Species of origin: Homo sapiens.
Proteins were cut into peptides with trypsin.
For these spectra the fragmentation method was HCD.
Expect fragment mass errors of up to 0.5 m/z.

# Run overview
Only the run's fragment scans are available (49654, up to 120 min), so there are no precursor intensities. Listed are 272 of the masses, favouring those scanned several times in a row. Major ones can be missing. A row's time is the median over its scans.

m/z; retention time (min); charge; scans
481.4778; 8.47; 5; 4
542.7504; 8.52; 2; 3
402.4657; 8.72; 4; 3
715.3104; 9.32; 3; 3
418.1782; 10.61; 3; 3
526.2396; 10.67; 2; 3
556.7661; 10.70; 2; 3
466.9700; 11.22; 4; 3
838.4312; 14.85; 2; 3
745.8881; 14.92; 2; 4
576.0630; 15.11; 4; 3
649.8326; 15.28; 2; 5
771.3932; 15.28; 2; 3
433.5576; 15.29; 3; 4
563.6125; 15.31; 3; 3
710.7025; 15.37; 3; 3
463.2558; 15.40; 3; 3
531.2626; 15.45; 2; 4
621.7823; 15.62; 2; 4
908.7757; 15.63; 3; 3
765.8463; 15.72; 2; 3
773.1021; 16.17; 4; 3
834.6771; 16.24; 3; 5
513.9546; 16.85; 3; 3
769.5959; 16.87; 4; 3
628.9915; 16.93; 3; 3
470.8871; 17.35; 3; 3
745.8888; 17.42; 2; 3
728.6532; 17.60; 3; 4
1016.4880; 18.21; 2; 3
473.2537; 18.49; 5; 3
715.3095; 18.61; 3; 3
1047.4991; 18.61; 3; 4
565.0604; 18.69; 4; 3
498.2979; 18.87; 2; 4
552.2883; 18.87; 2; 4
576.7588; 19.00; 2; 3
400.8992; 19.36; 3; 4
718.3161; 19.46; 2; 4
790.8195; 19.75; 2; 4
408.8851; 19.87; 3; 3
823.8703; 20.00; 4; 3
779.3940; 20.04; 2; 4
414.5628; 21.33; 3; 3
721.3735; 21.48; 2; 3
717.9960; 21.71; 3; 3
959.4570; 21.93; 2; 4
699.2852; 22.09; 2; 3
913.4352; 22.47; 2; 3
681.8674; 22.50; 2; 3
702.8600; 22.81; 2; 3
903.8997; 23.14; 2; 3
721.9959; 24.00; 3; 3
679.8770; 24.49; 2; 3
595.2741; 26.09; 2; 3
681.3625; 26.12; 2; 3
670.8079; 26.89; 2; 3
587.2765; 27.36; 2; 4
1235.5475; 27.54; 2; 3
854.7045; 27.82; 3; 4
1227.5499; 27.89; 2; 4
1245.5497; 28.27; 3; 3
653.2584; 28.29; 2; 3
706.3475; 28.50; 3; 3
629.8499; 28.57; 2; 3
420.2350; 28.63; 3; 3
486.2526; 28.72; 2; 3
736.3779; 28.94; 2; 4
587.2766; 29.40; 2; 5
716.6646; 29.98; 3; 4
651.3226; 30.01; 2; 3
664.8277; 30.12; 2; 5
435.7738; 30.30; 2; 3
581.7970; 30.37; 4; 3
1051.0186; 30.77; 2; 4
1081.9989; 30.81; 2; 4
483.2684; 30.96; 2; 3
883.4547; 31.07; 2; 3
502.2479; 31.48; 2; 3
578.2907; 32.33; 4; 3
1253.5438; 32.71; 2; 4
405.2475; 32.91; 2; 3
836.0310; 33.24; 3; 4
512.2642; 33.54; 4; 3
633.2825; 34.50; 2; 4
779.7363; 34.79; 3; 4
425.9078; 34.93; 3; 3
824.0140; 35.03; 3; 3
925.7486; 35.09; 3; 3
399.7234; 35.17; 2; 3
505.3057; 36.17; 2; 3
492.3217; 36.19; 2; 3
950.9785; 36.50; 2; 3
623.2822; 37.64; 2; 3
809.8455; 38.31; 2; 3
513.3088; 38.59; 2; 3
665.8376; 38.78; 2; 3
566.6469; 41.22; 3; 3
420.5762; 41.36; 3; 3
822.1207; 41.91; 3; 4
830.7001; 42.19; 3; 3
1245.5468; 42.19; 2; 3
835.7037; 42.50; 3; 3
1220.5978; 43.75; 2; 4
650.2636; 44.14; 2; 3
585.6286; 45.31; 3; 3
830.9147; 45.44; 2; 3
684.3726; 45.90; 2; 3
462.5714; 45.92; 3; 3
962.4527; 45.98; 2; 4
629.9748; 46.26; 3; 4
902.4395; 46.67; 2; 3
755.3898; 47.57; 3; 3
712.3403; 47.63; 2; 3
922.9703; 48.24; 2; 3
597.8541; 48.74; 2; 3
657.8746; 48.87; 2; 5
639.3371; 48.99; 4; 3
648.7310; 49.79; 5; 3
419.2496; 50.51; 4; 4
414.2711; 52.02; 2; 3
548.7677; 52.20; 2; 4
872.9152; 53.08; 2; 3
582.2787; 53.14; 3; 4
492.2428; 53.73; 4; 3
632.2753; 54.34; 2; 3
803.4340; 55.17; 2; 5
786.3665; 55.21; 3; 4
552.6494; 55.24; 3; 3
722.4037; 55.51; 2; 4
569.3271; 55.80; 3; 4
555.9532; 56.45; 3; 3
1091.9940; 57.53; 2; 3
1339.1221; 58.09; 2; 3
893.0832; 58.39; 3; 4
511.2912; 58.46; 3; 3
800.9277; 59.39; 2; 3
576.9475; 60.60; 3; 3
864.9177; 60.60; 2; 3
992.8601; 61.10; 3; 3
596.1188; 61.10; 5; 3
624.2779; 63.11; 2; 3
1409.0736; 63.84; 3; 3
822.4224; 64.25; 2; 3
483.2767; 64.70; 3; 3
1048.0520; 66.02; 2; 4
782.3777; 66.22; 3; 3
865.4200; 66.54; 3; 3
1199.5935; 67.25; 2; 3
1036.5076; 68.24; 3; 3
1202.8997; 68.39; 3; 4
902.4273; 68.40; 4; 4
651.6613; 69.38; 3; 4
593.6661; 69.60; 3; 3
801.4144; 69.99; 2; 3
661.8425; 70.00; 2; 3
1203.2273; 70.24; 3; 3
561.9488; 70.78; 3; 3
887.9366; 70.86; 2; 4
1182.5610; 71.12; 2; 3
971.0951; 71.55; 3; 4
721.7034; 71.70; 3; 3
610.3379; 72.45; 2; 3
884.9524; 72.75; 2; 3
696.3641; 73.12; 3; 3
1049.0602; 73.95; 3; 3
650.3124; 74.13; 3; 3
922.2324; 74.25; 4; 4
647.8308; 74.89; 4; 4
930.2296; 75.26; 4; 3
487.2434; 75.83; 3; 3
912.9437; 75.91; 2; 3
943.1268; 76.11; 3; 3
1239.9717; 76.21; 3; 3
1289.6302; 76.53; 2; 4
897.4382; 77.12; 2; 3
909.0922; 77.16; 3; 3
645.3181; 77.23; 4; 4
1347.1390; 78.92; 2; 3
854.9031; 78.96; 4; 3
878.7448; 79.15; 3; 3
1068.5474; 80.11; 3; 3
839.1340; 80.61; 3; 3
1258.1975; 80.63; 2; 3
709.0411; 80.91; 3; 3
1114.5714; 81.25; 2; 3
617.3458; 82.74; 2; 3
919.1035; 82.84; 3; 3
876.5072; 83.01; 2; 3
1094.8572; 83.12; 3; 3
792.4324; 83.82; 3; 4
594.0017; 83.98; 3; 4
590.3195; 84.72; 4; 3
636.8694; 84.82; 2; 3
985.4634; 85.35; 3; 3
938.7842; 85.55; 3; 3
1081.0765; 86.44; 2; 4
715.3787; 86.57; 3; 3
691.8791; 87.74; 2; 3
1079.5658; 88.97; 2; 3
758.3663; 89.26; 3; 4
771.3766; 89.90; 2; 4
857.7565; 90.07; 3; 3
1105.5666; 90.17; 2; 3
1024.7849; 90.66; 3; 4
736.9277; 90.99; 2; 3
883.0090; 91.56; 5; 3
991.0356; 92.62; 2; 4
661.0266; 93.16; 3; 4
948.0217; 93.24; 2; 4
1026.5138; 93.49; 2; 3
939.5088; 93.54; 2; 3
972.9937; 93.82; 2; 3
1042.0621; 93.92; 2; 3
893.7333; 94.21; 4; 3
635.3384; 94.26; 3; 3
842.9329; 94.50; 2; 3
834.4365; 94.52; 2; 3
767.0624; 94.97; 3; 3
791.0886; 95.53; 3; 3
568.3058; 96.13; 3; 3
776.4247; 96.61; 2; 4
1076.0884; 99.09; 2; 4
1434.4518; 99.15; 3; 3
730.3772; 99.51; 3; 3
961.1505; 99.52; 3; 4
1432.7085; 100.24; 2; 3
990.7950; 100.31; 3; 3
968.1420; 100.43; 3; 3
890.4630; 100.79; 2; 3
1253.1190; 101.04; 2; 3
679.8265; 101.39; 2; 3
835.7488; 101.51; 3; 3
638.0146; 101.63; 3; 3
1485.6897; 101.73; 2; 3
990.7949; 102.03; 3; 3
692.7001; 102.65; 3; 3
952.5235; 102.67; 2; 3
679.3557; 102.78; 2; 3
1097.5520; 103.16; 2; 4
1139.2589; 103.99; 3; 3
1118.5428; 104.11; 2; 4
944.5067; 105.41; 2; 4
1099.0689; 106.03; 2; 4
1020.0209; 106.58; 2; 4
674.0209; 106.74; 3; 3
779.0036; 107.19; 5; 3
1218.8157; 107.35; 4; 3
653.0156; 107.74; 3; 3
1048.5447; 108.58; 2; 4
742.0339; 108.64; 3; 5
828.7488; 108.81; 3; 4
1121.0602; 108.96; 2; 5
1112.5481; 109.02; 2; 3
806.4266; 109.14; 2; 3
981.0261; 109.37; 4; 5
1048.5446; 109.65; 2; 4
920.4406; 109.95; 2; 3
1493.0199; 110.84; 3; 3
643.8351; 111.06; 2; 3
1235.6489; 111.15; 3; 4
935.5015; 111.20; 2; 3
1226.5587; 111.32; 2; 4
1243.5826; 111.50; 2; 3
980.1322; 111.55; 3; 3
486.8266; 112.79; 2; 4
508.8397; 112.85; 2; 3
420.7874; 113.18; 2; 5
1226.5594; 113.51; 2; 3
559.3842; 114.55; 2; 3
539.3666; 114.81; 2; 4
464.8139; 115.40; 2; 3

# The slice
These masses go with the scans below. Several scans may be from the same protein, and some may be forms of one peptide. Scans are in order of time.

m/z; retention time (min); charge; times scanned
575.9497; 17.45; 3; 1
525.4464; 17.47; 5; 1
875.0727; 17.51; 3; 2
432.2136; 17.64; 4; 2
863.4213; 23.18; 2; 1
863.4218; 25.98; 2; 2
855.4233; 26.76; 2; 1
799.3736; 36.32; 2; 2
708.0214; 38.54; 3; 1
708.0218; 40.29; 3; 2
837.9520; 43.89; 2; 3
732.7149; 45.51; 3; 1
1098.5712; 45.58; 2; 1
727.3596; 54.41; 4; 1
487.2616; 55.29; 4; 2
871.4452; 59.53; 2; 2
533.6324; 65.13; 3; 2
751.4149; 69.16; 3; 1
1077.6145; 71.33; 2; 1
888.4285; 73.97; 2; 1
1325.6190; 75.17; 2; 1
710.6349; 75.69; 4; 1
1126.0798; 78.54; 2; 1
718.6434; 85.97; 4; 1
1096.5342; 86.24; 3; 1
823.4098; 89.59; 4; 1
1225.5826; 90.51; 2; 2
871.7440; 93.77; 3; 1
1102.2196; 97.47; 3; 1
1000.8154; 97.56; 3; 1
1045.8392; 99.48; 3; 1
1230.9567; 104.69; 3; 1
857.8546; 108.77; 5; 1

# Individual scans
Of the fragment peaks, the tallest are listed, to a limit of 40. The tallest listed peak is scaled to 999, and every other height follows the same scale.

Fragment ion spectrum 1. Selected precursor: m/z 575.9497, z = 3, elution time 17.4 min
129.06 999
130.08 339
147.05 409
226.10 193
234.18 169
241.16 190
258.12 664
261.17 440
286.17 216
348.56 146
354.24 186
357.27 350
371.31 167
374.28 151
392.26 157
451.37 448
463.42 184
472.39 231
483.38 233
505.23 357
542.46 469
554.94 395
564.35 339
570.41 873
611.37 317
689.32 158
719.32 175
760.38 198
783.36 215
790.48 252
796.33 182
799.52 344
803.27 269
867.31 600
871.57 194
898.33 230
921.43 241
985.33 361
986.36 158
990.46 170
Peak assignments:
y1 +K 147.05
y2 +N 261.17
y3 +I 374.28
y4 +M 505.23
y6 +MM(ox) 783.36
y6 2+ 392.26
y7 +D 898.33
y8 +S 985.33
y13 2+ 799.52
b8 2+ 472.39
b10 2+ +MM(ox) 611.37
y1-H2O 129.06
b2-NH3 226.10
b3-NH3 354.24
b8-H2O 2+ 463.42
b6 2+ or b3 371.31
b13 2+ or y13-H2O 2+ 790.48
y8 M+1 986.36
Hits:
1. KNKEQLSDMM(ox)MINK: tentative, 55%
2. KNKEQLSDM(ox)MMINK: tentative, 40%
Positional isomers that this scan does not fully resolve.

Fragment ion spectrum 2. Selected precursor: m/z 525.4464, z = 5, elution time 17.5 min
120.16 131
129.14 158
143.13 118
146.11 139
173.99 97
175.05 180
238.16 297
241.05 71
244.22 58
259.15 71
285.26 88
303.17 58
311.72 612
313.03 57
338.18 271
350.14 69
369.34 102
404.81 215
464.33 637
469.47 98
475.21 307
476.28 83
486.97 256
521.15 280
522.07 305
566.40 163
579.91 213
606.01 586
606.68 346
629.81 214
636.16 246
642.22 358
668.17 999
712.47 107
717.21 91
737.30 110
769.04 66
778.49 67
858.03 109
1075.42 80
Peak assignments:
y1 +R 175.05
y2 +Y 338.18
y3 +H 475.21
y3 2+ 238.16
y4 2+ +F 311.72
y5 +D 737.30
y5 2+ 369.34
y6 2+ +A 404.81
y15 3+ 566.40
y17 3+ +ID 642.22
b2 +RR 313.03
b5 2+ +QEE 350.14
b7 2+ +ID 464.33
b11 3+ 486.97
b16 3+ 606.01
b17 3+ +A 629.81
b18 3+ +D 668.17
b19 2+ +F 1075.42
b19 3+ 717.21
a1 129.14
a2 285.26
parent-H2O 5+ 522.07
Imm-F 120.16
y3 M+1 476.28
Hits:
1. RRQEEIDYRPDGGAGDADFHYR: firm, 99%

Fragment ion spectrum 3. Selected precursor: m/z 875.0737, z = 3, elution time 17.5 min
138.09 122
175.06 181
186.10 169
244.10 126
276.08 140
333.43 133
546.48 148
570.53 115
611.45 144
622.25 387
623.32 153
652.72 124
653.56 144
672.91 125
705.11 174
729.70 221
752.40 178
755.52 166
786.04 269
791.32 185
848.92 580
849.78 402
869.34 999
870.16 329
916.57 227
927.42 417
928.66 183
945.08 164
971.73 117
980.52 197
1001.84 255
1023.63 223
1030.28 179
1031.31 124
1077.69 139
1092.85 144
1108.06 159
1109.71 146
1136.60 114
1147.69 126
Peak assignments:
y1 +R 175.06
y4 +FHY 622.25
y8 980.52
y15 2+ 848.92
b7 927.42
b11 2+ 729.70
b18 2+ 1001.84
y6-NH3 791.32
parent-H2O 3+ 869.34
y4 M+1 623.32
Hits:
1. RRQEEIDYRPDGGAGDADFHYR: good, 90%

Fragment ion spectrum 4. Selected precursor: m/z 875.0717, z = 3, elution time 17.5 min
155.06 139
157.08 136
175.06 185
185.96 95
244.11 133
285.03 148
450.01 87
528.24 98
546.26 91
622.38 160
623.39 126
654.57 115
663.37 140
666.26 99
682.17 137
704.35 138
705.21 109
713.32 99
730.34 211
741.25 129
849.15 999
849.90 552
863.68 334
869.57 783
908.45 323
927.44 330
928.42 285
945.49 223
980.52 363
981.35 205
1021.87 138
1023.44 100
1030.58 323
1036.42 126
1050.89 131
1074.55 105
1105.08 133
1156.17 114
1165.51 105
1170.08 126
Same precursor as scan 3 and at about the same time. Recurring here: that scan's b7, y1, y4, y8 and y15 2+.
Peak assignments:
y1 +R 175.06
y4 +FHY 622.38
y8 980.52
y11 +GGA 1165.51
y15 2+ 849.15
y20 2+ 1156.17
b7 927.44
b11 2+ 730.34
b16 2+ 908.45
y1-H2O or b2 2+ 157.08
y8 M+1 981.35
Hits:
1. RRQEEIDYRPDGGAGDADFHYR: good, 90%

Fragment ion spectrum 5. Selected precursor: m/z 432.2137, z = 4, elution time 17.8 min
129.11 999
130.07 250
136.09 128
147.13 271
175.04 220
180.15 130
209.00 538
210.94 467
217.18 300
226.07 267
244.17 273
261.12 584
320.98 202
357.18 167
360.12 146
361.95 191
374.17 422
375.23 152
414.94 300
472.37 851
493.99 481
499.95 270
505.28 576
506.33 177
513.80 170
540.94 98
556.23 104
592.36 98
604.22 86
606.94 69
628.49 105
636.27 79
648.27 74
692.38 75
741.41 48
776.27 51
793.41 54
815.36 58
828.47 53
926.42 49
Peak assignments:
y1 +K 147.13
y2 +N 261.12
y3 +I 374.17
y4 +M 505.28
y5 +M 636.27
b6 741.41
b7 +S 828.47
b7 2+ 414.94
b8 2+ +D 472.37
y1-H2O 129.11
y3-NH3 357.18
y9-H2O 2+ 540.94
b2-NH3 226.07
b8-NH3 926.42
y2-NH3 or y4-H2O 2+ 244.17
y3 M+1 375.23
y4 M+1 506.33
Hits:
1. KNKEQLSDM(ox)MMINK: fair, 80%
2. KNKEQLSDMM(ox)MINK: speculative, 15%
Positional isomers that this scan does not fully resolve.

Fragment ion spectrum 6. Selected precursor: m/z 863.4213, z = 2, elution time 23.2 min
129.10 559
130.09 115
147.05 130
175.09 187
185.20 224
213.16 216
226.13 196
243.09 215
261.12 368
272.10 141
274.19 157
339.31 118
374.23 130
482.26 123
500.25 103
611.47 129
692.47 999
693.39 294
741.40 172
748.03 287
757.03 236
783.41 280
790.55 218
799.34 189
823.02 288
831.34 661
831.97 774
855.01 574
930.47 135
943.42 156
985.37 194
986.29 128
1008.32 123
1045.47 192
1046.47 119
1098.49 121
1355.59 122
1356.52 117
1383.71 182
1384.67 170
Peak assignments:
y1 +K 147.05
y2 +N 261.12
y3 +I 374.23
y6 +MM(ox)M 783.41
y8 +SD 985.37
y9 +L 1098.49
y11 +EQ 1355.59
y13 2+ +NK 799.34
b2 +KN 243.09
b4 +KE 500.25
b6 +QL 741.40
b8 +SD 943.42
y1-H2O 129.10
b2-NH3 226.13
b4-H2O 482.26
b10 2+ or b5-NH3 611.47
b13 2+ or y13-H2O 2+ 790.55
y8 M+1 986.29
y11 M+1 1356.52
Hits:
1. KNKEQLSDMM(ox)MINK: tentative, 40%
2. KNKEQLSDM(ox)MMINK: speculative, 35%
3. KNKEQLSDMMM(ox)INK: speculative, 25%
Positional isomers that this scan does not fully resolve.

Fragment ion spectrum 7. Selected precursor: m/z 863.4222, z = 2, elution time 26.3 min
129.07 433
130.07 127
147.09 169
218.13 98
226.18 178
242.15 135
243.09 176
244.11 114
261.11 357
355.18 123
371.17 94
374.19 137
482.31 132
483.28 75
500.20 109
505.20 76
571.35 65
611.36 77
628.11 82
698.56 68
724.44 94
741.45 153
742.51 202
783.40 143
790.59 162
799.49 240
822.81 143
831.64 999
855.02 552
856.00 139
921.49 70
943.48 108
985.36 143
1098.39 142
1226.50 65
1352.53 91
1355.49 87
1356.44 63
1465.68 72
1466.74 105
Peak assignments:
y1 +K 147.09
y2 +N 261.11
y3 +I 374.19
y4 +M 505.20
y6 +M(ox)M 783.40
y8 +SD 985.36
y9 +L 1098.39
y10 +Q 1226.50
y11 +E 1355.49
y12 2+ +K 742.51
y13 2+ +N 799.49
b2 +KN 243.09
b3 +K 371.17
b4 +E 500.20
b5 +Q 628.11
b6 +L 741.45
b8 +SD 943.48
b11 +M(ox)MM 1352.53
y1-H2O 129.07
b2-NH3 226.18
b4-H2O 482.31
b5-NH3 611.36
b6-NH3 724.44
b13 2+ or y13-H2O 2+ 790.59
y11 M+1 1356.44
Hits:
1. KNKEQLSDM(ox)MMINK: tentative, 55%
2. KNKEQLSDMM(ox)MINK: tentative, 40%
Positional isomers that this scan does not fully resolve.

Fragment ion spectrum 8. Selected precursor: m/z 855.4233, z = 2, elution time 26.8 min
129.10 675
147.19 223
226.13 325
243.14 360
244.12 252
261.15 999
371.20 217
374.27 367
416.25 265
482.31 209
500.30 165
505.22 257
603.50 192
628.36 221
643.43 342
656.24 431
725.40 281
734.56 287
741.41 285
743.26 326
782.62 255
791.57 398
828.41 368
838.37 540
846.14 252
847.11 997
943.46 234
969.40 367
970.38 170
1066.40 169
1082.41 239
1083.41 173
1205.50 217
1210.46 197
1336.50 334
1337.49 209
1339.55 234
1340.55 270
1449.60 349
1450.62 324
Peak assignments:
y1 +K 147.19
y2 +N 261.15
y3 +I 374.27
y4 +M 505.22
y8 969.40
y9 +L 1082.41
y10 +Q 1210.46
y11 +E 1339.55
y12 2+ +K 734.56
y13 2+ +N 791.57
b2 +KN 243.14
b3 +K 371.20
b4 +E 500.30
b5 +Q 628.36
b6 +L 741.41
b7 +S 828.41
b8 +D 943.46
b10 +MM 1205.50
b10 2+ 603.50
b11 +M 1336.50
b12 +I 1449.60
y1-H2O 129.10
b2-NH3 226.13
b4-H2O 482.31
b12 2+ or y12-H2O 2+ 725.40
b13 2+ or y13-H2O 2+ 782.62
y8 M+1 970.38
y9 M+1 1083.41
b11 M+1 1337.49
b12 M+1 1450.62
Hits:
1. KNKEQLSDMMMINK: firm, 99%

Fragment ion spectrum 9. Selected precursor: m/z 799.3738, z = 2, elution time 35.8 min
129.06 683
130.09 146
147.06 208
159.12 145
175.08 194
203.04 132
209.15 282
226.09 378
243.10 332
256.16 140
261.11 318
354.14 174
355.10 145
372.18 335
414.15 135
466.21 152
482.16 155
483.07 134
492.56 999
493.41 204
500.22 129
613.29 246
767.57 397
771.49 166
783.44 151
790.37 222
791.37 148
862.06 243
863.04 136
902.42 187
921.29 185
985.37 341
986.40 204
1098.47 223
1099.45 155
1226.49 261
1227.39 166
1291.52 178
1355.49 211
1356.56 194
Peak assignments:
y1 +K 147.06
y2 +N 261.11
y6 783.44
y8 +SD 985.37
y9 +L 1098.47
y10 +Q 1226.49
y11 +E 1355.49
b2 +NK 243.10
b3 +E 372.18
b4 +Q 500.22
b5 +L 613.29
y1-H2O 129.06
b2-NH3 226.09
b3-H2O 354.14
b4-H2O 482.16
parent-H2O 2+ 790.37
y8 M+1 986.40
y9 M+1 1099.45
y10 M+1 1227.39
y11 M+1 1356.56
Hits:
1. NKEQLSDMMM(ox)INK: tentative, 45%
2. NKEQLSDMM(ox)MINK: speculative, 30%
3. NKEQLSDM(ox)MMINK: speculative, 25%
Positional isomers that this scan does not fully resolve.

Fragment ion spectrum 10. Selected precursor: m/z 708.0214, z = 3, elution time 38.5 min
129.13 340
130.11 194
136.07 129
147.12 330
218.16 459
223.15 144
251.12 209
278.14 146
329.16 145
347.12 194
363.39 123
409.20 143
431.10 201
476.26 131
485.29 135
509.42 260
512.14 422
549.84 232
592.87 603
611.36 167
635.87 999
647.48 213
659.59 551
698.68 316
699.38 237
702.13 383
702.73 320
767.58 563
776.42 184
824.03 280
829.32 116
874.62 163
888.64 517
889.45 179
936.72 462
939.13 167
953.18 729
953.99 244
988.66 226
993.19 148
Peak assignments:
y1 +K 147.12
y2 +A 218.16
y3 +E 347.12
y4 +E 476.26
y7 +CHL 829.32
b4 2+ 278.14
b8 2+ 509.42
b10 2+ +YL 647.48
b11 2+ +C 698.68
b12 2+ +H 767.58
b12 3+ 512.14
b13 2+ +L 824.03
b13 3+ 549.84
b14 3+ +E 592.87
b15 2+ +E 953.18
b15 3+ 635.87
b16 2+ +A 988.66
b16 3+ 659.59
y3-H2O 329.16
a1 or y1-H2O 129.13
b6 2+ or y9-H2O 3+ 363.39
b14 2+ or b7 888.64
parent-H2O 3+ 702.13
Imm-Y 136.07
Hits:
1. RRQNVAYEYLCHLEEAK: good, 90%

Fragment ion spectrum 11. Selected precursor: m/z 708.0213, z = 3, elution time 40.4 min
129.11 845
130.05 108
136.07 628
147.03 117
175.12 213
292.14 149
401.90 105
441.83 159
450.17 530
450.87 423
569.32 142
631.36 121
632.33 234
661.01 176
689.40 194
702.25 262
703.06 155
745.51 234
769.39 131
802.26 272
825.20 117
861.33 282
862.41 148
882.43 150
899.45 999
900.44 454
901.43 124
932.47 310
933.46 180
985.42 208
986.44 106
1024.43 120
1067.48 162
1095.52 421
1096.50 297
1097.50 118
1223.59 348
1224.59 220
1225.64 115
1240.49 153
Peak assignments:
y1 +R 175.12
y5 632.33
y6 +L 745.51
y7 +H 882.43
y7 2+ 441.83
y8 +C 985.42
y10 2+ +YL 631.36
b7 861.33
b8 +Y 1024.43
b10 +LC 1240.49
b11 2+ +H 689.40
a1 129.11
b5 or b9 2+ 569.32
parent-H2O 3+ 702.25
Imm-Y 136.07
y8 M+1 986.44
Hits:
1. RQNVAYEYLCHLEEAKR: good, 90%

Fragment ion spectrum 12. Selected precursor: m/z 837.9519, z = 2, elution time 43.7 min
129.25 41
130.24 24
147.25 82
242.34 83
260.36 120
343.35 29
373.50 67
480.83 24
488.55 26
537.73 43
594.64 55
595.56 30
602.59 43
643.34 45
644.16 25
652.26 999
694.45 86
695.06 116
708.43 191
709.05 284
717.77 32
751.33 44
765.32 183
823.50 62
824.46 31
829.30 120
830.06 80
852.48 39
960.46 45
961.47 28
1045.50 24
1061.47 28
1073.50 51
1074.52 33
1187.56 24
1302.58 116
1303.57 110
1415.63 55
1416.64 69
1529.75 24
Peak assignments:
y1 +K 147.25
y2 +I 260.36
y3 +I 373.50
y4 +D 488.55
y5 +N 602.59
y7 +HI 852.48
y11 2+ 717.77
b5 708.43
b6 +D 823.50
b7 +H 960.46
b7 2+ 480.83
b8 +I 1073.50
b9 +N 1187.56
b10 +D 1302.58
b10 2+ 652.26
b12 2+ +II 765.32
y1-H2O 129.25
b2 or y2-H2O 242.34
parent-H2O 2+ 829.30
b6 M+1 824.46
b7 M+1 961.47
b8 M+1 1074.52
b10 M+1 1303.57
Hits:
1. LQYFRDHINDIIK: firm, 99%

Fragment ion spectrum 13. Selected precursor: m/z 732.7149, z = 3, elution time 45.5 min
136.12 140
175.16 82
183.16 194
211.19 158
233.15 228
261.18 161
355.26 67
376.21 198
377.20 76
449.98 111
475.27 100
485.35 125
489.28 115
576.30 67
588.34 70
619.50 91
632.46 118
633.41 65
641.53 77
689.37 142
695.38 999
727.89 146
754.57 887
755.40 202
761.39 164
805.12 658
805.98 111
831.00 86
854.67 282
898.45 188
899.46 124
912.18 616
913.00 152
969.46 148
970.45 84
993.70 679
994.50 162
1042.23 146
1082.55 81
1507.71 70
Peak assignments:
y1 +R 175.16
y5 632.46
y6 +E 761.39
y7 +H 898.45
y7 2+ 449.98
y8 +A 969.46
y9 +L 1082.55
y13 1507.71
y13 2+ 754.57
y14 2+ +T 805.12
y15 2+ +V 854.67
y16 2+ +D 912.18
y17 2+ +Y 993.70
y18 2+ +P 1042.23
y18 3+ 695.38
b2 +LP 211.19
b4 +YD 489.28
b5 +V 588.34
b6 +T 689.37
a2 183.16
y4-H2O or y8 2+ 485.35
Imm-Y 136.12
y5 M+1 633.41
y7 M+1 899.46
y8 M+1 970.45
Hits:
1. LPYDVTPEQALAHEEVKTR: firm, 99%

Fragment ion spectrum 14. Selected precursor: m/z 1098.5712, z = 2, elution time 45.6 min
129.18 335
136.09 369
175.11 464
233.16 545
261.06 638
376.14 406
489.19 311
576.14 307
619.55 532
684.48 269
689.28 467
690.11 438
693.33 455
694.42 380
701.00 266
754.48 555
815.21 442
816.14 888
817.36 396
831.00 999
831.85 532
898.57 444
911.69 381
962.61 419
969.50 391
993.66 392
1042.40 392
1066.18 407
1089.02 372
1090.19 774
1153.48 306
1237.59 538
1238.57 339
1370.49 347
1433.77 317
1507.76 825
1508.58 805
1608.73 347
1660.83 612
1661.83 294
Same neutral mass as scan 13, at another charge and at about the same time. Shared peaks include that scan's b4, b6, y1, y7, y8, y13, y13 2+ and y17 2+.
Peak assignments:
y1 +R 175.11
y7 898.57
y8 +A 969.50
y10 +AL 1153.48
y13 +PEQ 1507.76
y13 2+ 754.48
y14 +T 1608.73
y17 2+ +YDV 993.66
b4 489.19
b6 +VT 689.28
Imm-Y 136.09
y13 M+1 1508.58
Hits:
1. LPYDVTPEQALAHEEVKTR: firm, 99%

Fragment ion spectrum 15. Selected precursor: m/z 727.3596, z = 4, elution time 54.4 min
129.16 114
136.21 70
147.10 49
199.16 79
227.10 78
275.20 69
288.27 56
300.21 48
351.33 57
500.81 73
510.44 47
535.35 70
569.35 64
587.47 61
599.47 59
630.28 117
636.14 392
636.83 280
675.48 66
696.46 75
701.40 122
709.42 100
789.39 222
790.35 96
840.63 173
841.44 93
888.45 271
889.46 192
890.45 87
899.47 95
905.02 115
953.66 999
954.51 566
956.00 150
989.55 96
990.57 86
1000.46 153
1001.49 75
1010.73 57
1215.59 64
Peak assignments:
y1 +K 147.10
y2 +K 275.20
y9 989.55
y15 2+ 840.63
y16 2+ +E 905.02
y17 2+ +P 953.66
y17 3+ 636.14
b3 +SPD 300.21
b6 +VGL 569.35
b8 +YG 789.39
b9 +V 888.45
y1-H2O 129.16
Imm-Y 136.21
b8 M+1 790.35
b9 M+1 889.46
Hits:
1. SPDVGLYGVIPECGETYHSDLAEAKKK: good, 90%

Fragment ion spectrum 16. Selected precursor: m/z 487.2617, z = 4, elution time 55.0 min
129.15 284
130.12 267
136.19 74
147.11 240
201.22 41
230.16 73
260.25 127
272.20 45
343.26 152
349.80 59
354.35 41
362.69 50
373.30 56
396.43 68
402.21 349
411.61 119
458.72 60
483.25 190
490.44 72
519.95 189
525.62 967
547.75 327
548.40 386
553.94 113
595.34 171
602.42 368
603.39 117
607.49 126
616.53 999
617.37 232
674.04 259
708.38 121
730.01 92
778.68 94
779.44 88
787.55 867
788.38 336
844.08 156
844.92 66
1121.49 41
Relative to scan 12, this peptide measures about 271.13 Da heavier. Shared peaks include that scan's y1, y2, y3 and y5. Shifted by that mass, divided by the ion's charge: scan 12's b7 2+ to 616.53 (b9 2+ here), b10 2+ to 787.55 (b12 2+ here).
Peak assignments:
y1 +K 147.11
y2 +I 260.25
y3 +I 373.30
y5 +ND 602.42
b2 +DR 272.20
b7 2+ 490.44
b8 2+ +D 547.75
b9 2+ +H 616.53
b9 3+ 411.61
b11 2+ +IN 730.01
b12 2+ +D 787.55
b12 3+ 525.62
b13 2+ +I 844.08
y1-H2O 129.15
y11-H2O 2+ 708.38
b9-H2O 2+ 607.49
b12-H2O 2+ 778.68
Imm-Y 136.19
y5 M+1 603.39
Hits:
1. DRLQYFRDHINDIIK: firm, 99%

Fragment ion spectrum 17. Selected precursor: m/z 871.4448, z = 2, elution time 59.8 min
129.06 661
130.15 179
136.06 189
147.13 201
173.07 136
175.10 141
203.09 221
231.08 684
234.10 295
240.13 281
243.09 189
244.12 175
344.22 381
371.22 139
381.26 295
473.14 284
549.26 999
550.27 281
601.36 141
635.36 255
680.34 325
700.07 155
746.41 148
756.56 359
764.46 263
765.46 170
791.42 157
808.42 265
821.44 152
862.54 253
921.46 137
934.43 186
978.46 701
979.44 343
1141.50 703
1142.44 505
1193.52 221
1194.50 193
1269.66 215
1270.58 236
Peak assignments:
y1 +K 147.13
y2 +S 234.10
y3 +F 381.26
y5 +PA 549.26
y6 +M 680.34
y7 +Q 808.42
y8 +I 921.46
y9 +G 978.46
y10 +Y 1141.50
y11 +K 1269.66
y11 2+ 635.36
y12 2+ +E 700.07
y13 2+ +L 756.56
b2 +TE 231.08
b3 +L 344.22
b4 +E 473.14
b5 +K 601.36
b6 +Y 764.46
b7 +G 821.44
b8 +I 934.43
b10 +QM 1193.52
y1-H2O 129.06
y7-NH3 791.42
b6-H2O 746.41
a2 203.09
parent-H2O 2+ 862.54
Imm-Y 136.06
y5 M+1 550.27
b6 M+1 765.46
y9 M+1 979.44
y10 M+1 1142.44
b10 M+1 1194.50
Hits:
1. TELEKYGIQMPAFSK: firm, 99%

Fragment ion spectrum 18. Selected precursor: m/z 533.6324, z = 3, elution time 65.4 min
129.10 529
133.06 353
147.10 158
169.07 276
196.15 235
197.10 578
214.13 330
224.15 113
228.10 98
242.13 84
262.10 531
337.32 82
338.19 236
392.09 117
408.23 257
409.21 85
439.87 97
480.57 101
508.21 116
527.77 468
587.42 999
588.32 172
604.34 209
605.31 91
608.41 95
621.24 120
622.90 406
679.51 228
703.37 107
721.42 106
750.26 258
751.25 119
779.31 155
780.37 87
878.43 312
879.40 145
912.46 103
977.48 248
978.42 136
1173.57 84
Peak assignments:
y1 +K 147.10
y2 +D 262.10
y4 +MD 508.21
y5 +I 621.24
y6 +E 750.26
y7 +K 878.43
y7 2+ 439.87
y8 +V 977.48
y10 +PV 1173.57
y10 2+ 587.42
y10 3+ 392.09
y11 2+ +A 622.90
y12 2+ +L 679.51
b2 +QI 242.13
b7 721.42
y1-H2O 129.10
b2-H2O 224.15
b3-NH3 338.19
b4-H2O 408.23
b6-H2O 604.34
b7-H2O 703.37
a2 214.13
parent-H2O 3+ 527.77
y6 M+1 751.25
y7 M+1 879.40
y8 M+1 978.42
Hits:
1. QILAPVVKEIMDDK: firm, 99%

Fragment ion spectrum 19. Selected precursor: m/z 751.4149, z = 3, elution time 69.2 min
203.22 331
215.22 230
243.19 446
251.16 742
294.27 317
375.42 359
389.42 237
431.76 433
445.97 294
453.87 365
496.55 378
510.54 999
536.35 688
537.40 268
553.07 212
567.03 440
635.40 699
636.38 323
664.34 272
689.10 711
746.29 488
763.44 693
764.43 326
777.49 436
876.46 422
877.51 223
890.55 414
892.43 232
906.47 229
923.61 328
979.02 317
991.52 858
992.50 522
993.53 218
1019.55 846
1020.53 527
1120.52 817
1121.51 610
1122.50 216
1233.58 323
Peak assignments:
y2 +FK 294.27
y4 +NQ 536.35
y5 +V 635.40
y6 +Q 763.44
y7 +L 876.46
y8 +D 991.52
y9 +E 1120.52
y10 +I 1233.58
b2 +LH 251.16
b6 664.34
b7 +L 777.49
b7 2+ 389.42
b8 +L 890.55
b8 2+ 445.97
b9 +E 1019.55
b9 2+ 510.54
b10 2+ +I 567.03
b12 2+ +ED 689.10
y4 M+1 537.40
y5 M+1 636.38
y6 M+1 764.43
y7 M+1 877.51
y8 M+1 992.50
b9 M+1 1020.53
y9 M+1 1121.51
Hits:
1. LHEKGVLLEIEDLQVNQFK: firm, 99%

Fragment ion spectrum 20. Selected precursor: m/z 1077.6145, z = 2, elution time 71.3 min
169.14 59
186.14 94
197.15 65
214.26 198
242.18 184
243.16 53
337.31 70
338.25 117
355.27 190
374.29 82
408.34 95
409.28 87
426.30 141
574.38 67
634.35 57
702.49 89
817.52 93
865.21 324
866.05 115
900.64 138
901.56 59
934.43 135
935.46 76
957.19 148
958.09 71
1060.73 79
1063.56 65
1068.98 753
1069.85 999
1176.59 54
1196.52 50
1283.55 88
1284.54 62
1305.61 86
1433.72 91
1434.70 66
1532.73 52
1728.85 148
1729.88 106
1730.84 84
Against scan 18, this peptide measures about 555.34 Da heavier. Shared peaks include that scan's b2. Shifted by that mass: scan 18's y1 to 702.49 (y6 here), y2 to 817.52 (y7 here), y4 to 1063.56 (y9 here), y5 to 1176.59 (y10 here), y6 to 1305.61 (y11 here).
Peak assignments:
y3 +NIK 374.29
y5 +SL 574.38
y6 +K 702.49
y7 +D 817.52
y9 +MD 1063.56
y10 +I 1176.59
y11 +E 1305.61
y12 +K 1433.72
y13 +V 1532.73
y15 +PV 1728.85
y15 2+ 865.21
y16 2+ +A 900.64
y17 2+ +L 957.19
b2 +QI 242.18
b3 +L 355.27
b4 +A 426.30
b3-H2O 337.31
b3-NH3 338.25
b4-H2O 408.34
a2 214.26
parent-H2O 2+ 1068.98
y15 M+1 1729.88
Hits:
1. QILAPVVKEIMDDKSLNIK: firm, 99%

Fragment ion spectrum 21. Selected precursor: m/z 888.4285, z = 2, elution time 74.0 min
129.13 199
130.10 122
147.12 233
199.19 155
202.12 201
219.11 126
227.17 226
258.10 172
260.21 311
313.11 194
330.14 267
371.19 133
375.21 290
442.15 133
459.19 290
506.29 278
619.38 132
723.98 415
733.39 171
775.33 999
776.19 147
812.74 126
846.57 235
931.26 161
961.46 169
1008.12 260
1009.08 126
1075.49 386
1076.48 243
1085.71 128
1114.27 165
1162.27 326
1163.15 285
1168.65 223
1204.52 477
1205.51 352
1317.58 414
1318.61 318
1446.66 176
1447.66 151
Peak assignments:
y1 +K 147.12
y2 +I 260.21
y3 +D 375.21
y4 +M 506.29
y5 +L 619.38
y6 +N 733.39
y7 +L 846.57
y8 +D 961.46
y9 +N 1075.49
y10 +E 1204.52
y11 +L 1317.58
y12 +Q(deam) 1446.66
y12 2+ 723.98
b2 +SN 202.12
b3 +Q 330.14
b4 +Q(deam) 459.19
y1-H2O 129.13
b3-NH3 313.11
b4-NH3 442.15
y9 M+1 1076.48
y10 M+1 1205.51
y11 M+1 1318.61
y12 M+1 1447.66
Hits:
1. SNQQ(deam)LENDLNLMDIK: good, 95%

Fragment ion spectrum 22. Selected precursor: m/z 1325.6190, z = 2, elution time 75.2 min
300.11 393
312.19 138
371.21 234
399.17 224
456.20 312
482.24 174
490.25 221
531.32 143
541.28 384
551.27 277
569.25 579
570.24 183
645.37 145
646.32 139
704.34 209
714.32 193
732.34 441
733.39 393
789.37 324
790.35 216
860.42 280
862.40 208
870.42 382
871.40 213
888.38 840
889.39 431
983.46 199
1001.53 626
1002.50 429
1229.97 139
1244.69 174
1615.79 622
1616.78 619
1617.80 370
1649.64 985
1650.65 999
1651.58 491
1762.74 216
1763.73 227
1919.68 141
Compared with scan 15, this peptide measures about 256.19 Da lighter. Shared peaks include scan 15's b3, b6, b8 and b9. Shifted by that mass: scan 15's y9 to 733.39 (y7 here).
Peak assignments:
y5 531.32
y6 +D 646.32
y7 +S 733.39
y8 +H 870.42
y15 1649.64
y16 +I 1762.74
b3 +SPD 300.11
b4 +V 399.17
b5 +G 456.20
b6 +L 569.25
b7 +Y 732.34
b8 +G 789.37
b9 +V 888.38
b10 +I 1001.53
b6-H2O 551.27
b7-H2O 714.32
b10-H2O 983.46
a4 371.21
a6 541.28
a7 704.34
a9 860.42
b6 M+1 570.24
y8 M+1 871.40
b9 M+1 889.39
b10 M+1 1002.50
y15 M+1 1650.65
y16 M+1 1763.73
Hits:
1. SPDVGLYGVIPECGETYHSDLAEAK: good, 90%

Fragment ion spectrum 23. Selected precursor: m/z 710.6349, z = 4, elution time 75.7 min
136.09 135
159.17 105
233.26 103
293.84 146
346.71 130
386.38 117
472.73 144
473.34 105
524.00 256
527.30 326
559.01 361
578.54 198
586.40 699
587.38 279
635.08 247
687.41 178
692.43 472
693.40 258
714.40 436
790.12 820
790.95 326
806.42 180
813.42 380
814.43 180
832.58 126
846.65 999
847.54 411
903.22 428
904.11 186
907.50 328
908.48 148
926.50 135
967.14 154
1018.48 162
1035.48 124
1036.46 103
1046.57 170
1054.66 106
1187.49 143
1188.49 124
Peak assignments:
y6 692.43
y6 2+ 346.71
y7 +N 806.42
y8 +T 907.50
y9 +Q 1035.48
b4 527.30
b8 1018.48
b9 2+ +H 578.54
b10 2+ +L 635.08
b11 3+ +F 472.73
b12 2+ +Y 790.12
b13 2+ +L 846.65
b14 2+ +L 903.22
b15 2+ +Q 967.14
Imm-Y 136.09
y6 M+1 693.40
y8 M+1 908.48
y9 M+1 1036.46
Hits:
1. REKLEAYQHLFYLLQTNPTYLAK: firm, 99%

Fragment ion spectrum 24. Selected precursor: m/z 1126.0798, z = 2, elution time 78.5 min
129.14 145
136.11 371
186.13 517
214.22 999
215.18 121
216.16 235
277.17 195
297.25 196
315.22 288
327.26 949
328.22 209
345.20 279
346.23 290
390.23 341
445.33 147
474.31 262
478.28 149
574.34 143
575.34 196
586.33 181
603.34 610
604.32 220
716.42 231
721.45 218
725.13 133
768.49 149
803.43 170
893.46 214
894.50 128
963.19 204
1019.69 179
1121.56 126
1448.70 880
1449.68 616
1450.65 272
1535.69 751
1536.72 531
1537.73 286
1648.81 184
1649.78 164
Peak assignments:
y3 +KAK 346.23
y4 +V 445.33
y5 +E 574.34
y6 +F 721.45
y8 +GD 893.46
y10 +EV 1121.56
y13 +PTE 1448.70
y13 2+ 725.13
y14 +S 1535.69
y14 2+ 768.49
y15 +I 1648.81
y17 2+ +FE 963.19
y18 2+ +I 1019.69
b2 +NV 214.22
b3 +I 327.26
b4 +F 474.31
b5 +E 603.34
b6 +I 716.42
b7 +S 803.43
y1-H2O 129.14
b5-NH3 586.33
a2 186.13
a5 575.34
b5 M+1 604.32
y8 M+1 894.50
y13 M+1 1449.68
y14 M+1 1536.72
y15 M+1 1649.78
Hits:
1. NVIFEISPTEEVGDFEVKAK: firm, 99%

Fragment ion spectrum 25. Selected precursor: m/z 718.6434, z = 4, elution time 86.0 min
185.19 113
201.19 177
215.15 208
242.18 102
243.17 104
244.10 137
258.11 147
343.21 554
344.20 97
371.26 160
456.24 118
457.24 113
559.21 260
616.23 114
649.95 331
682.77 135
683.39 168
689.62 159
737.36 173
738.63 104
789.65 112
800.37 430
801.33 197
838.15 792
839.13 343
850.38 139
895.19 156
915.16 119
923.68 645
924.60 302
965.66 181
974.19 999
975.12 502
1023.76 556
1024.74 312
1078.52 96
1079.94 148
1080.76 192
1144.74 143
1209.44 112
Peak assignments:
y14 2+ 789.65
y15 2+ +P 838.15
y15 3+ 559.21
y16 2+ +N 895.19
y17 2+ +G 923.68
y17 3+ 616.23
y18 2+ +T 974.19
y18 3+ 649.95
y19 2+ +V 1023.76
y19 3+ 682.77
y20 2+ +I 1079.94
y21 2+ +E 1144.74
b2 +VD 215.15
b3 +Q 343.21
b4 +I 456.24
y12 2+ or b13-H2O 2+ 689.62
Hits:
1. VDQIQEIVTGNPTVIKMVVSFNRGAR: firm, 99%

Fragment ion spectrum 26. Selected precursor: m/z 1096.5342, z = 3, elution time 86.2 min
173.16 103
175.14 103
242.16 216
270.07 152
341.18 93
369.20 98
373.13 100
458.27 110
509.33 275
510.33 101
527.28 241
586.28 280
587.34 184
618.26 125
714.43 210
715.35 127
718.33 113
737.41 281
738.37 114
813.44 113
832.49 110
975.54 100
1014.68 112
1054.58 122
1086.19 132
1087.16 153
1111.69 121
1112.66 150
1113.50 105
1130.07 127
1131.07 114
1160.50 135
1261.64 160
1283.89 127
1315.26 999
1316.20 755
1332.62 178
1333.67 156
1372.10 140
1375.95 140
Peak assignments:
y1 +R 175.14
y5 527.28
y7 +PL 737.41
y10 +TCI 1054.58
y22 2+ 1130.07
y26 2+ 1315.26
y4-NH3 373.13
y5-H2O 509.33
y8-H2O 832.49
b3-H2O 270.07
a2 173.16
b4-H2O or y7 2+ 369.20
y5-H2O M+1 510.33
y7 M+1 738.37
Hits:
1. SISVSALPASDSPTPSFSEGLSDTCIPLHASGR isolated at M+1: good, 90%

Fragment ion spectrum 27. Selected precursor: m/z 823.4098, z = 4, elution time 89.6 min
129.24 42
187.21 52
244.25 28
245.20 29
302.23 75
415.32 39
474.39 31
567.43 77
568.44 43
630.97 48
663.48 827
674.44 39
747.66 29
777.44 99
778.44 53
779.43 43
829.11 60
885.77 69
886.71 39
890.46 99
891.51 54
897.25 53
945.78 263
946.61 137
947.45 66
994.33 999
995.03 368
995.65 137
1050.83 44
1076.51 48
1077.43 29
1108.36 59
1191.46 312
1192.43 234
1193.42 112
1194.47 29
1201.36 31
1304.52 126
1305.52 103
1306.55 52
Peak assignments:
y17 2+ 945.78
y18 2+ +P 994.33
y18 3+ 663.48
y19 2+ +L 1050.83
y20 2+ +D 1108.36
y22 2+ +GE 1201.36
b4 2+ 302.23
b5 +A 674.44
b6 +C 777.44
b7 +L 890.46
b8 +G 947.45
b9 +E 1076.51
b10 +D 1191.46
b11 +L 1304.52
b6 M+1 778.44
b7 M+1 891.51
b9 M+1 1077.43
b10 M+1 1192.43
b11 M+1 1305.52
Hits:
1. RWMEACLGEDLPPTTELEEGLRNGVYLAK: good, 90%

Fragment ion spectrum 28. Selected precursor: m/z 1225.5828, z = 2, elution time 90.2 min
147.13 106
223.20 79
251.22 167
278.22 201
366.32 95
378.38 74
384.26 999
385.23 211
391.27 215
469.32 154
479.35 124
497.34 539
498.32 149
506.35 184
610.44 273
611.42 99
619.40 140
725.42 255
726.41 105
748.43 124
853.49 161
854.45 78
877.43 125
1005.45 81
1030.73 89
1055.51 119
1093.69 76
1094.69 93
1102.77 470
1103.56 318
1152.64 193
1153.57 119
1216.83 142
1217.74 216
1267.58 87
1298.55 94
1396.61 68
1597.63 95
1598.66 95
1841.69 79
Peak assignments:
y1 +K 147.13
y2 +M 278.22
y3 +L 391.27
y4 +D 506.35
y5 +L 619.40
y6 +E 748.43
y7 +E 877.43
y8 +Q 1005.45
y9 +F 1152.64
y10 +D 1267.58
y13 +SDQ 1597.63
y18 2+ 1102.77
b3 +FVH 384.26
b4 +L 497.34
b5 +L 610.44
b6 +D 725.42
b7 +Q 853.49
b9 +SD 1055.51
b11 +QD 1298.55
b17 2+ 1030.73
y18-H2O 2+ 1093.69
b3-H2O 366.32
b4-H2O 479.35
a4 469.32
parent-H2O 2+ 1216.83
b3 M+1 385.23
b4 M+1 498.32
b5 M+1 611.42
b6 M+1 726.41
y9 M+1 1153.57
y13 M+1 1598.66
Hits:
1. FVHLLDQSDQDFQEELDLMK: firm, 99%

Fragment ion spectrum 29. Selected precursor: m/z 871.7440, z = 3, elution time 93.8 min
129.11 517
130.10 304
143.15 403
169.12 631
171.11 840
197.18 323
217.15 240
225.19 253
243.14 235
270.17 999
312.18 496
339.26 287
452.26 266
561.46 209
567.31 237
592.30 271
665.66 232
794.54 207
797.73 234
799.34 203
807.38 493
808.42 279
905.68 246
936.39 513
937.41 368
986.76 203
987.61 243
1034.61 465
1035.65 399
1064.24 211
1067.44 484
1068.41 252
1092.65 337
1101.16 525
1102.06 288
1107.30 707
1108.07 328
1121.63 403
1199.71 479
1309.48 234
Peak assignments:
y6 592.30
y8 +SQ 807.38
y9 +E 936.39
y10 +M 1067.44
y12 +NQ 1309.48
y14 2+ +WV 797.73
y16 2+ +KS 905.68
y17 2+ +Y 986.76
y19 2+ +DI 1101.16
y1-H2O 129.11
b2 or y2-NH3 217.15
y8 M+1 808.42
y9 M+1 937.41
y10 M+1 1068.41
Hits:
1. TDPVDIYKSWVNQMESQTGEASK: good, 90%

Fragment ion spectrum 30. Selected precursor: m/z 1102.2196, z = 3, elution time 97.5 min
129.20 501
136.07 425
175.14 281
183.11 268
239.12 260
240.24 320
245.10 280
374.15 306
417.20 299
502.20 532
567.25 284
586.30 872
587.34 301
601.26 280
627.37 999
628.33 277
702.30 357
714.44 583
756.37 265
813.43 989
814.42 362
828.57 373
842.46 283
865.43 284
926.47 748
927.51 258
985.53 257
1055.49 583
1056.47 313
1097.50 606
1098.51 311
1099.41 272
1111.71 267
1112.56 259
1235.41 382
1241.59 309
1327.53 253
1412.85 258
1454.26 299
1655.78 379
Peak assignments:
y1 +R 175.14
y4 +GQG 417.20
y6 +PI 627.37
y7 +E 756.37
y8 +G 813.43
y9 +L 926.47
y10 +E 1055.49
y15 1655.78
y15 2+ 828.57
b7 702.30
b8 +Y 865.43
b2-NH3 183.11
b6-NH3 586.30
Imm-Y 136.07
b6-NH3 M+1 587.34
y6 M+1 628.33
y8 M+1 814.42
y9 M+1 927.51
y10 M+1 1056.47
Hits:
1. KASQTSVYLQEWDIPFEQVELGEPIGQGR: good, 90%

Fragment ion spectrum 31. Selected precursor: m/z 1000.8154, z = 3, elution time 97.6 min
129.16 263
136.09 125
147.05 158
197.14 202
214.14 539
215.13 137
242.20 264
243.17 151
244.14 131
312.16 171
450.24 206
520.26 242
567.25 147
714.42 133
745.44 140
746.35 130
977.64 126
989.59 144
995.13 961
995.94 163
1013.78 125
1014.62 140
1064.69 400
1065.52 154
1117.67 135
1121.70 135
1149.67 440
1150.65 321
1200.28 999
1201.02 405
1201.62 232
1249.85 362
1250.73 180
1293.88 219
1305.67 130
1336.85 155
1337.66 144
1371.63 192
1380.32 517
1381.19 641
Peak assignments:
y1 +K 147.05
y4 +ELM 520.26
y16 2+ 1013.78
y17 2+ +T 1064.69
y19 2+ +GL 1149.67
y20 2+ +T 1200.28
y21 2+ +V 1249.85
y23 2+ +SS 1336.85
y24 2+ +S 1380.32
b2 +QL 242.20
b12 1201.62
b23 2+ 1305.67
y1-H2O 129.16
b3-NH3 312.16
a2 214.14
y24-NH3 2+ or y24-H2O 2+ 1371.63
parent-H2O 3+ 995.13
Imm-Y 136.09
Hits:
1. QLSSSVTGLTNIEEENCQRYLDELMK: good, 90%

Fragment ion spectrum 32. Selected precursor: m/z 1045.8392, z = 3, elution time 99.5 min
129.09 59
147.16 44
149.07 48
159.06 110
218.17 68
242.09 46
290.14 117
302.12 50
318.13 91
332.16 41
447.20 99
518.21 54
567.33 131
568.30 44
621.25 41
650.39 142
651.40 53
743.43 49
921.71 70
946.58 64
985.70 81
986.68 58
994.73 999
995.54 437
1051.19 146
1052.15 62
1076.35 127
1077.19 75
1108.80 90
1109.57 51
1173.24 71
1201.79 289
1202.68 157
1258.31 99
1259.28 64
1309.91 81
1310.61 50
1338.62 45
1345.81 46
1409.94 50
Relative to scan 27, this peptide measures about 155.11 Da lighter. Shared peaks include scan 27's y18 2+, y19 2+, y20 2+ and y22 2+.
Peak assignments:
y1 +K 147.16
y2 +A 218.17
y6 650.39
y8 +RN[+0.9840] 921.71
y18 2+ 994.73
y19 2+ +L 1051.19
y20 2+ +D 1108.80
y21 2+ +E 1173.24
y22 2+ +G 1201.79
y23 2+ +L 1258.31
y24 2+ +C 1309.91
y26 2+ +EA 1409.94
b2 +WM 318.13
b3 +E 447.20
b4 +A 518.21
b5 +C 621.25
y1-H2O 129.09
y18-H2O 2+ 985.70
a2 290.14
Imm-W 159.06
y6 M+1 651.40
Hits:
1. WMEACLGEDLPPTTELEEGLRN[+0.9840]GVYLAK: fair, 80%

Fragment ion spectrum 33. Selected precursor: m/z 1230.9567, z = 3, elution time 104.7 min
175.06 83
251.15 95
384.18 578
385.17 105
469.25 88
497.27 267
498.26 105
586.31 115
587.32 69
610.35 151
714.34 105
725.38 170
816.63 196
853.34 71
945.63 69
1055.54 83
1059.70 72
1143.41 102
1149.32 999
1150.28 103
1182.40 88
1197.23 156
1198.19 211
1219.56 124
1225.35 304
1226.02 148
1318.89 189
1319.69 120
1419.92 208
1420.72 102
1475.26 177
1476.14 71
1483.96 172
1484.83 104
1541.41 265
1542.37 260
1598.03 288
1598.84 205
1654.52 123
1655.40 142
Relative to scan 28, this peptide measures about 1240.70 Da heavier. Shared peaks include scan 28's b3, b4, b5, b6, b7 and b9.
Peak assignments:
y1 +R 175.06
y13 2+ 816.63
y17 2+ 1059.70
y19 2+ +FQ 1197.23
y21 2+ +QD 1318.89
y23 2+ +SD 1419.92
y24 2+ +Q 1483.96
y25 2+ +D 1541.41
y26 2+ +L 1598.03
y27 2+ +L 1654.52
y28 3+ +H 1149.32
b3 +FVH 384.18
b4 +L 497.27
b5 +L 610.35
b6 +D 725.38
b7 +Q 853.34
b9 +SD 1055.54
a4 469.25
y6 or b12-H2O 2+ 714.34
parent-H2O 3+ 1225.35
b3 M+1 385.17
b4 M+1 498.26
Hits:
1. FVHLLDQSDQDFQEELDLMKMREEVITLIR: good, 90%

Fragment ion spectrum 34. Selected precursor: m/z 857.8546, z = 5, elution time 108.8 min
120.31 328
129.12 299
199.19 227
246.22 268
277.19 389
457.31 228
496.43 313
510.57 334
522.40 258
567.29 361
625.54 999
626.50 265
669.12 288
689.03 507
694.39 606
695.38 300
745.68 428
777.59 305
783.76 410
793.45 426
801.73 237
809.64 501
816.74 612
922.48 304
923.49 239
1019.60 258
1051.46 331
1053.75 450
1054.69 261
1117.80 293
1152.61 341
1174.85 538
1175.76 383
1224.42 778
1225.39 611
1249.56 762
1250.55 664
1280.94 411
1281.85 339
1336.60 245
Compared with scan 19, this peptide measures about 2033.01 Da heavier. The peaks in common include scan 19's b7, b9, b9 2+ and b12 2+.
Peak assignments:
y2 +VK 246.22
y4 +FE 522.40
y6 +GD 694.39
y7 +V 793.45
y8 +E 922.48
y9 +E 1051.46
y10 +T 1152.61
y11 +P 1249.56
y11 2+ 625.54
y12 +S 1336.60
y12 2+ 669.12
b7 777.59
b9 +LE 1019.60
b9 2+ 510.57
b12 2+ +IED 689.03
b14 2+ +LQ 809.64
b18 2+ 1053.75
b19 2+ +K 1117.80
b20 2+ +N 1174.85
b20 3+ 783.76
b21 2+ +V 1224.42
b21 3+ 816.74
b22 2+ +I 1280.94
y1-H2O 129.12
b13 2+ or b19 3+ 745.68
Imm-F 120.31
y6 M+1 695.38
y11 M+1 1250.55
Hits:
1. LHEKGVLLEIEDLQVNQFKNVIFEISPTEEVGDFEVK: firm, 99%

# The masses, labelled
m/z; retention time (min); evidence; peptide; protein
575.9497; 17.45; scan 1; KNKEQLSDMM(ox)MINK (site uncertain); IQGAP1
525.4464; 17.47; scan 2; RRQEEIDYRPDGGAGDADFHYR; CLCC1
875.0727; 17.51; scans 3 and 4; RRQEEIDYRPDGGAGDADFHYR; CLCC1
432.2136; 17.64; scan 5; KNKEQLSDM(ox)MMINK (site uncertain); IQGAP1
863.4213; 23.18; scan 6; KNKEQLSDMM(ox)MINK (site uncertain); IQGAP1
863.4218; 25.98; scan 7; KNKEQLSDM(ox)MMINK (site uncertain); IQGAP1
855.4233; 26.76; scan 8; KNKEQLSDMMMINK; IQGAP1
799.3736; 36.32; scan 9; NKEQLSDMMM(ox)INK (site uncertain); IQGAP1
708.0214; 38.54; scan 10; RRQNVAYEYLCHLEEAK; IQGAP1
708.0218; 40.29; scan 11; RQNVAYEYLCHLEEAKR; IQGAP1
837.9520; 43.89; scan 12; LQYFRDHINDIIK; IQGAP1
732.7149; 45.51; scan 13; LPYDVTPEQALAHEEVKTR; IQGAP1
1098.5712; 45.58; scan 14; LPYDVTPEQALAHEEVKTR; IQGAP1
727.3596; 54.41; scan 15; SPDVGLYGVIPECGETYHSDLAEAKKK; IQGAP1
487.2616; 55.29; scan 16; DRLQYFRDHINDIIK; IQGAP1
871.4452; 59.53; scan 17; TELEKYGIQMPAFSK; IQGAP1
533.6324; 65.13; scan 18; QILAPVVKEIMDDK; IQGAP1
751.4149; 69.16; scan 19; LHEKGVLLEIEDLQVNQFK; IQGAP1
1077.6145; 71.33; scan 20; QILAPVVKEIMDDKSLNIK; IQGAP1
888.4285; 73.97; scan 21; SNQQ(deam)LENDLNLMDIK; IQGAP1
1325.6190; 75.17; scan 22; SPDVGLYGVIPECGETYHSDLAEAK; IQGAP1
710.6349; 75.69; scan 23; REKLEAYQHLFYLLQTNPTYLAK; IQGAP1
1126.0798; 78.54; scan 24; NVIFEISPTEEVGDFEVKAK; IQGAP1
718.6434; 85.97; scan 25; VDQIQEIVTGNPTVIKMVVSFNRGAR; IQGAP1
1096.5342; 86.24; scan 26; SISVSALPASDSPTPSFSEGLSDTCIPLHASGR isolated at M+1; KSR1
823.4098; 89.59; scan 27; RWMEACLGEDLPPTTELEEGLRNGVYLAK; IQGAP1
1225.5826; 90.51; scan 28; FVHLLDQSDQDFQEELDLMK; IQGAP1
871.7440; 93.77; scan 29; TDPVDIYKSWVNQMESQTGEASK; IQGAP1
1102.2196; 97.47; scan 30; KASQTSVYLQEWDIPFEQVELGEPIGQGR; KSR1
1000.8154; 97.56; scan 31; QLSSSVTGLTNIEEENCQRYLDELMK; IQGAP1
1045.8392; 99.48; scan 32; WMEACLGEDLPPTTELEEGLRN[+0.9840]GVYLAK (uncertain); IQGAP1, if the peptide is right
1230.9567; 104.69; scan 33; FVHLLDQSDQDFQEELDLMKMREEVITLIR; IQGAP1
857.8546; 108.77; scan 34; LHEKGVLLEIEDLQVNQFKNVIFEISPTEEVGDFEVK; IQGAP1

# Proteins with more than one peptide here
- Scans 1, 5, 6, 7, 8, 9, 10, 11, 12, 13, 14, 15, 16, 17, 18, 19, 20, 21, 22, 23, 24, 25, 27, 28, 29, 31, 33 and 34: 23 peptides of Ras GTPase-activating-like protein IQGAP1 (IQGAP1, P46940). These scans cover residues 35-80, 187-201, 478-503, 648-674, 827-841, 872-916, 940-953, 966-988, 1038-1063, 1070-1130 and 1568-1606 of its 1657 residues. Scan 32 may belong here too.
- Scans 26 and 30: 2 peptides of Kinase suppressor of Ras 1 (KSR1, Q8IVT5). These scans cover residues 227-259 and 595-623 of its 923 residues.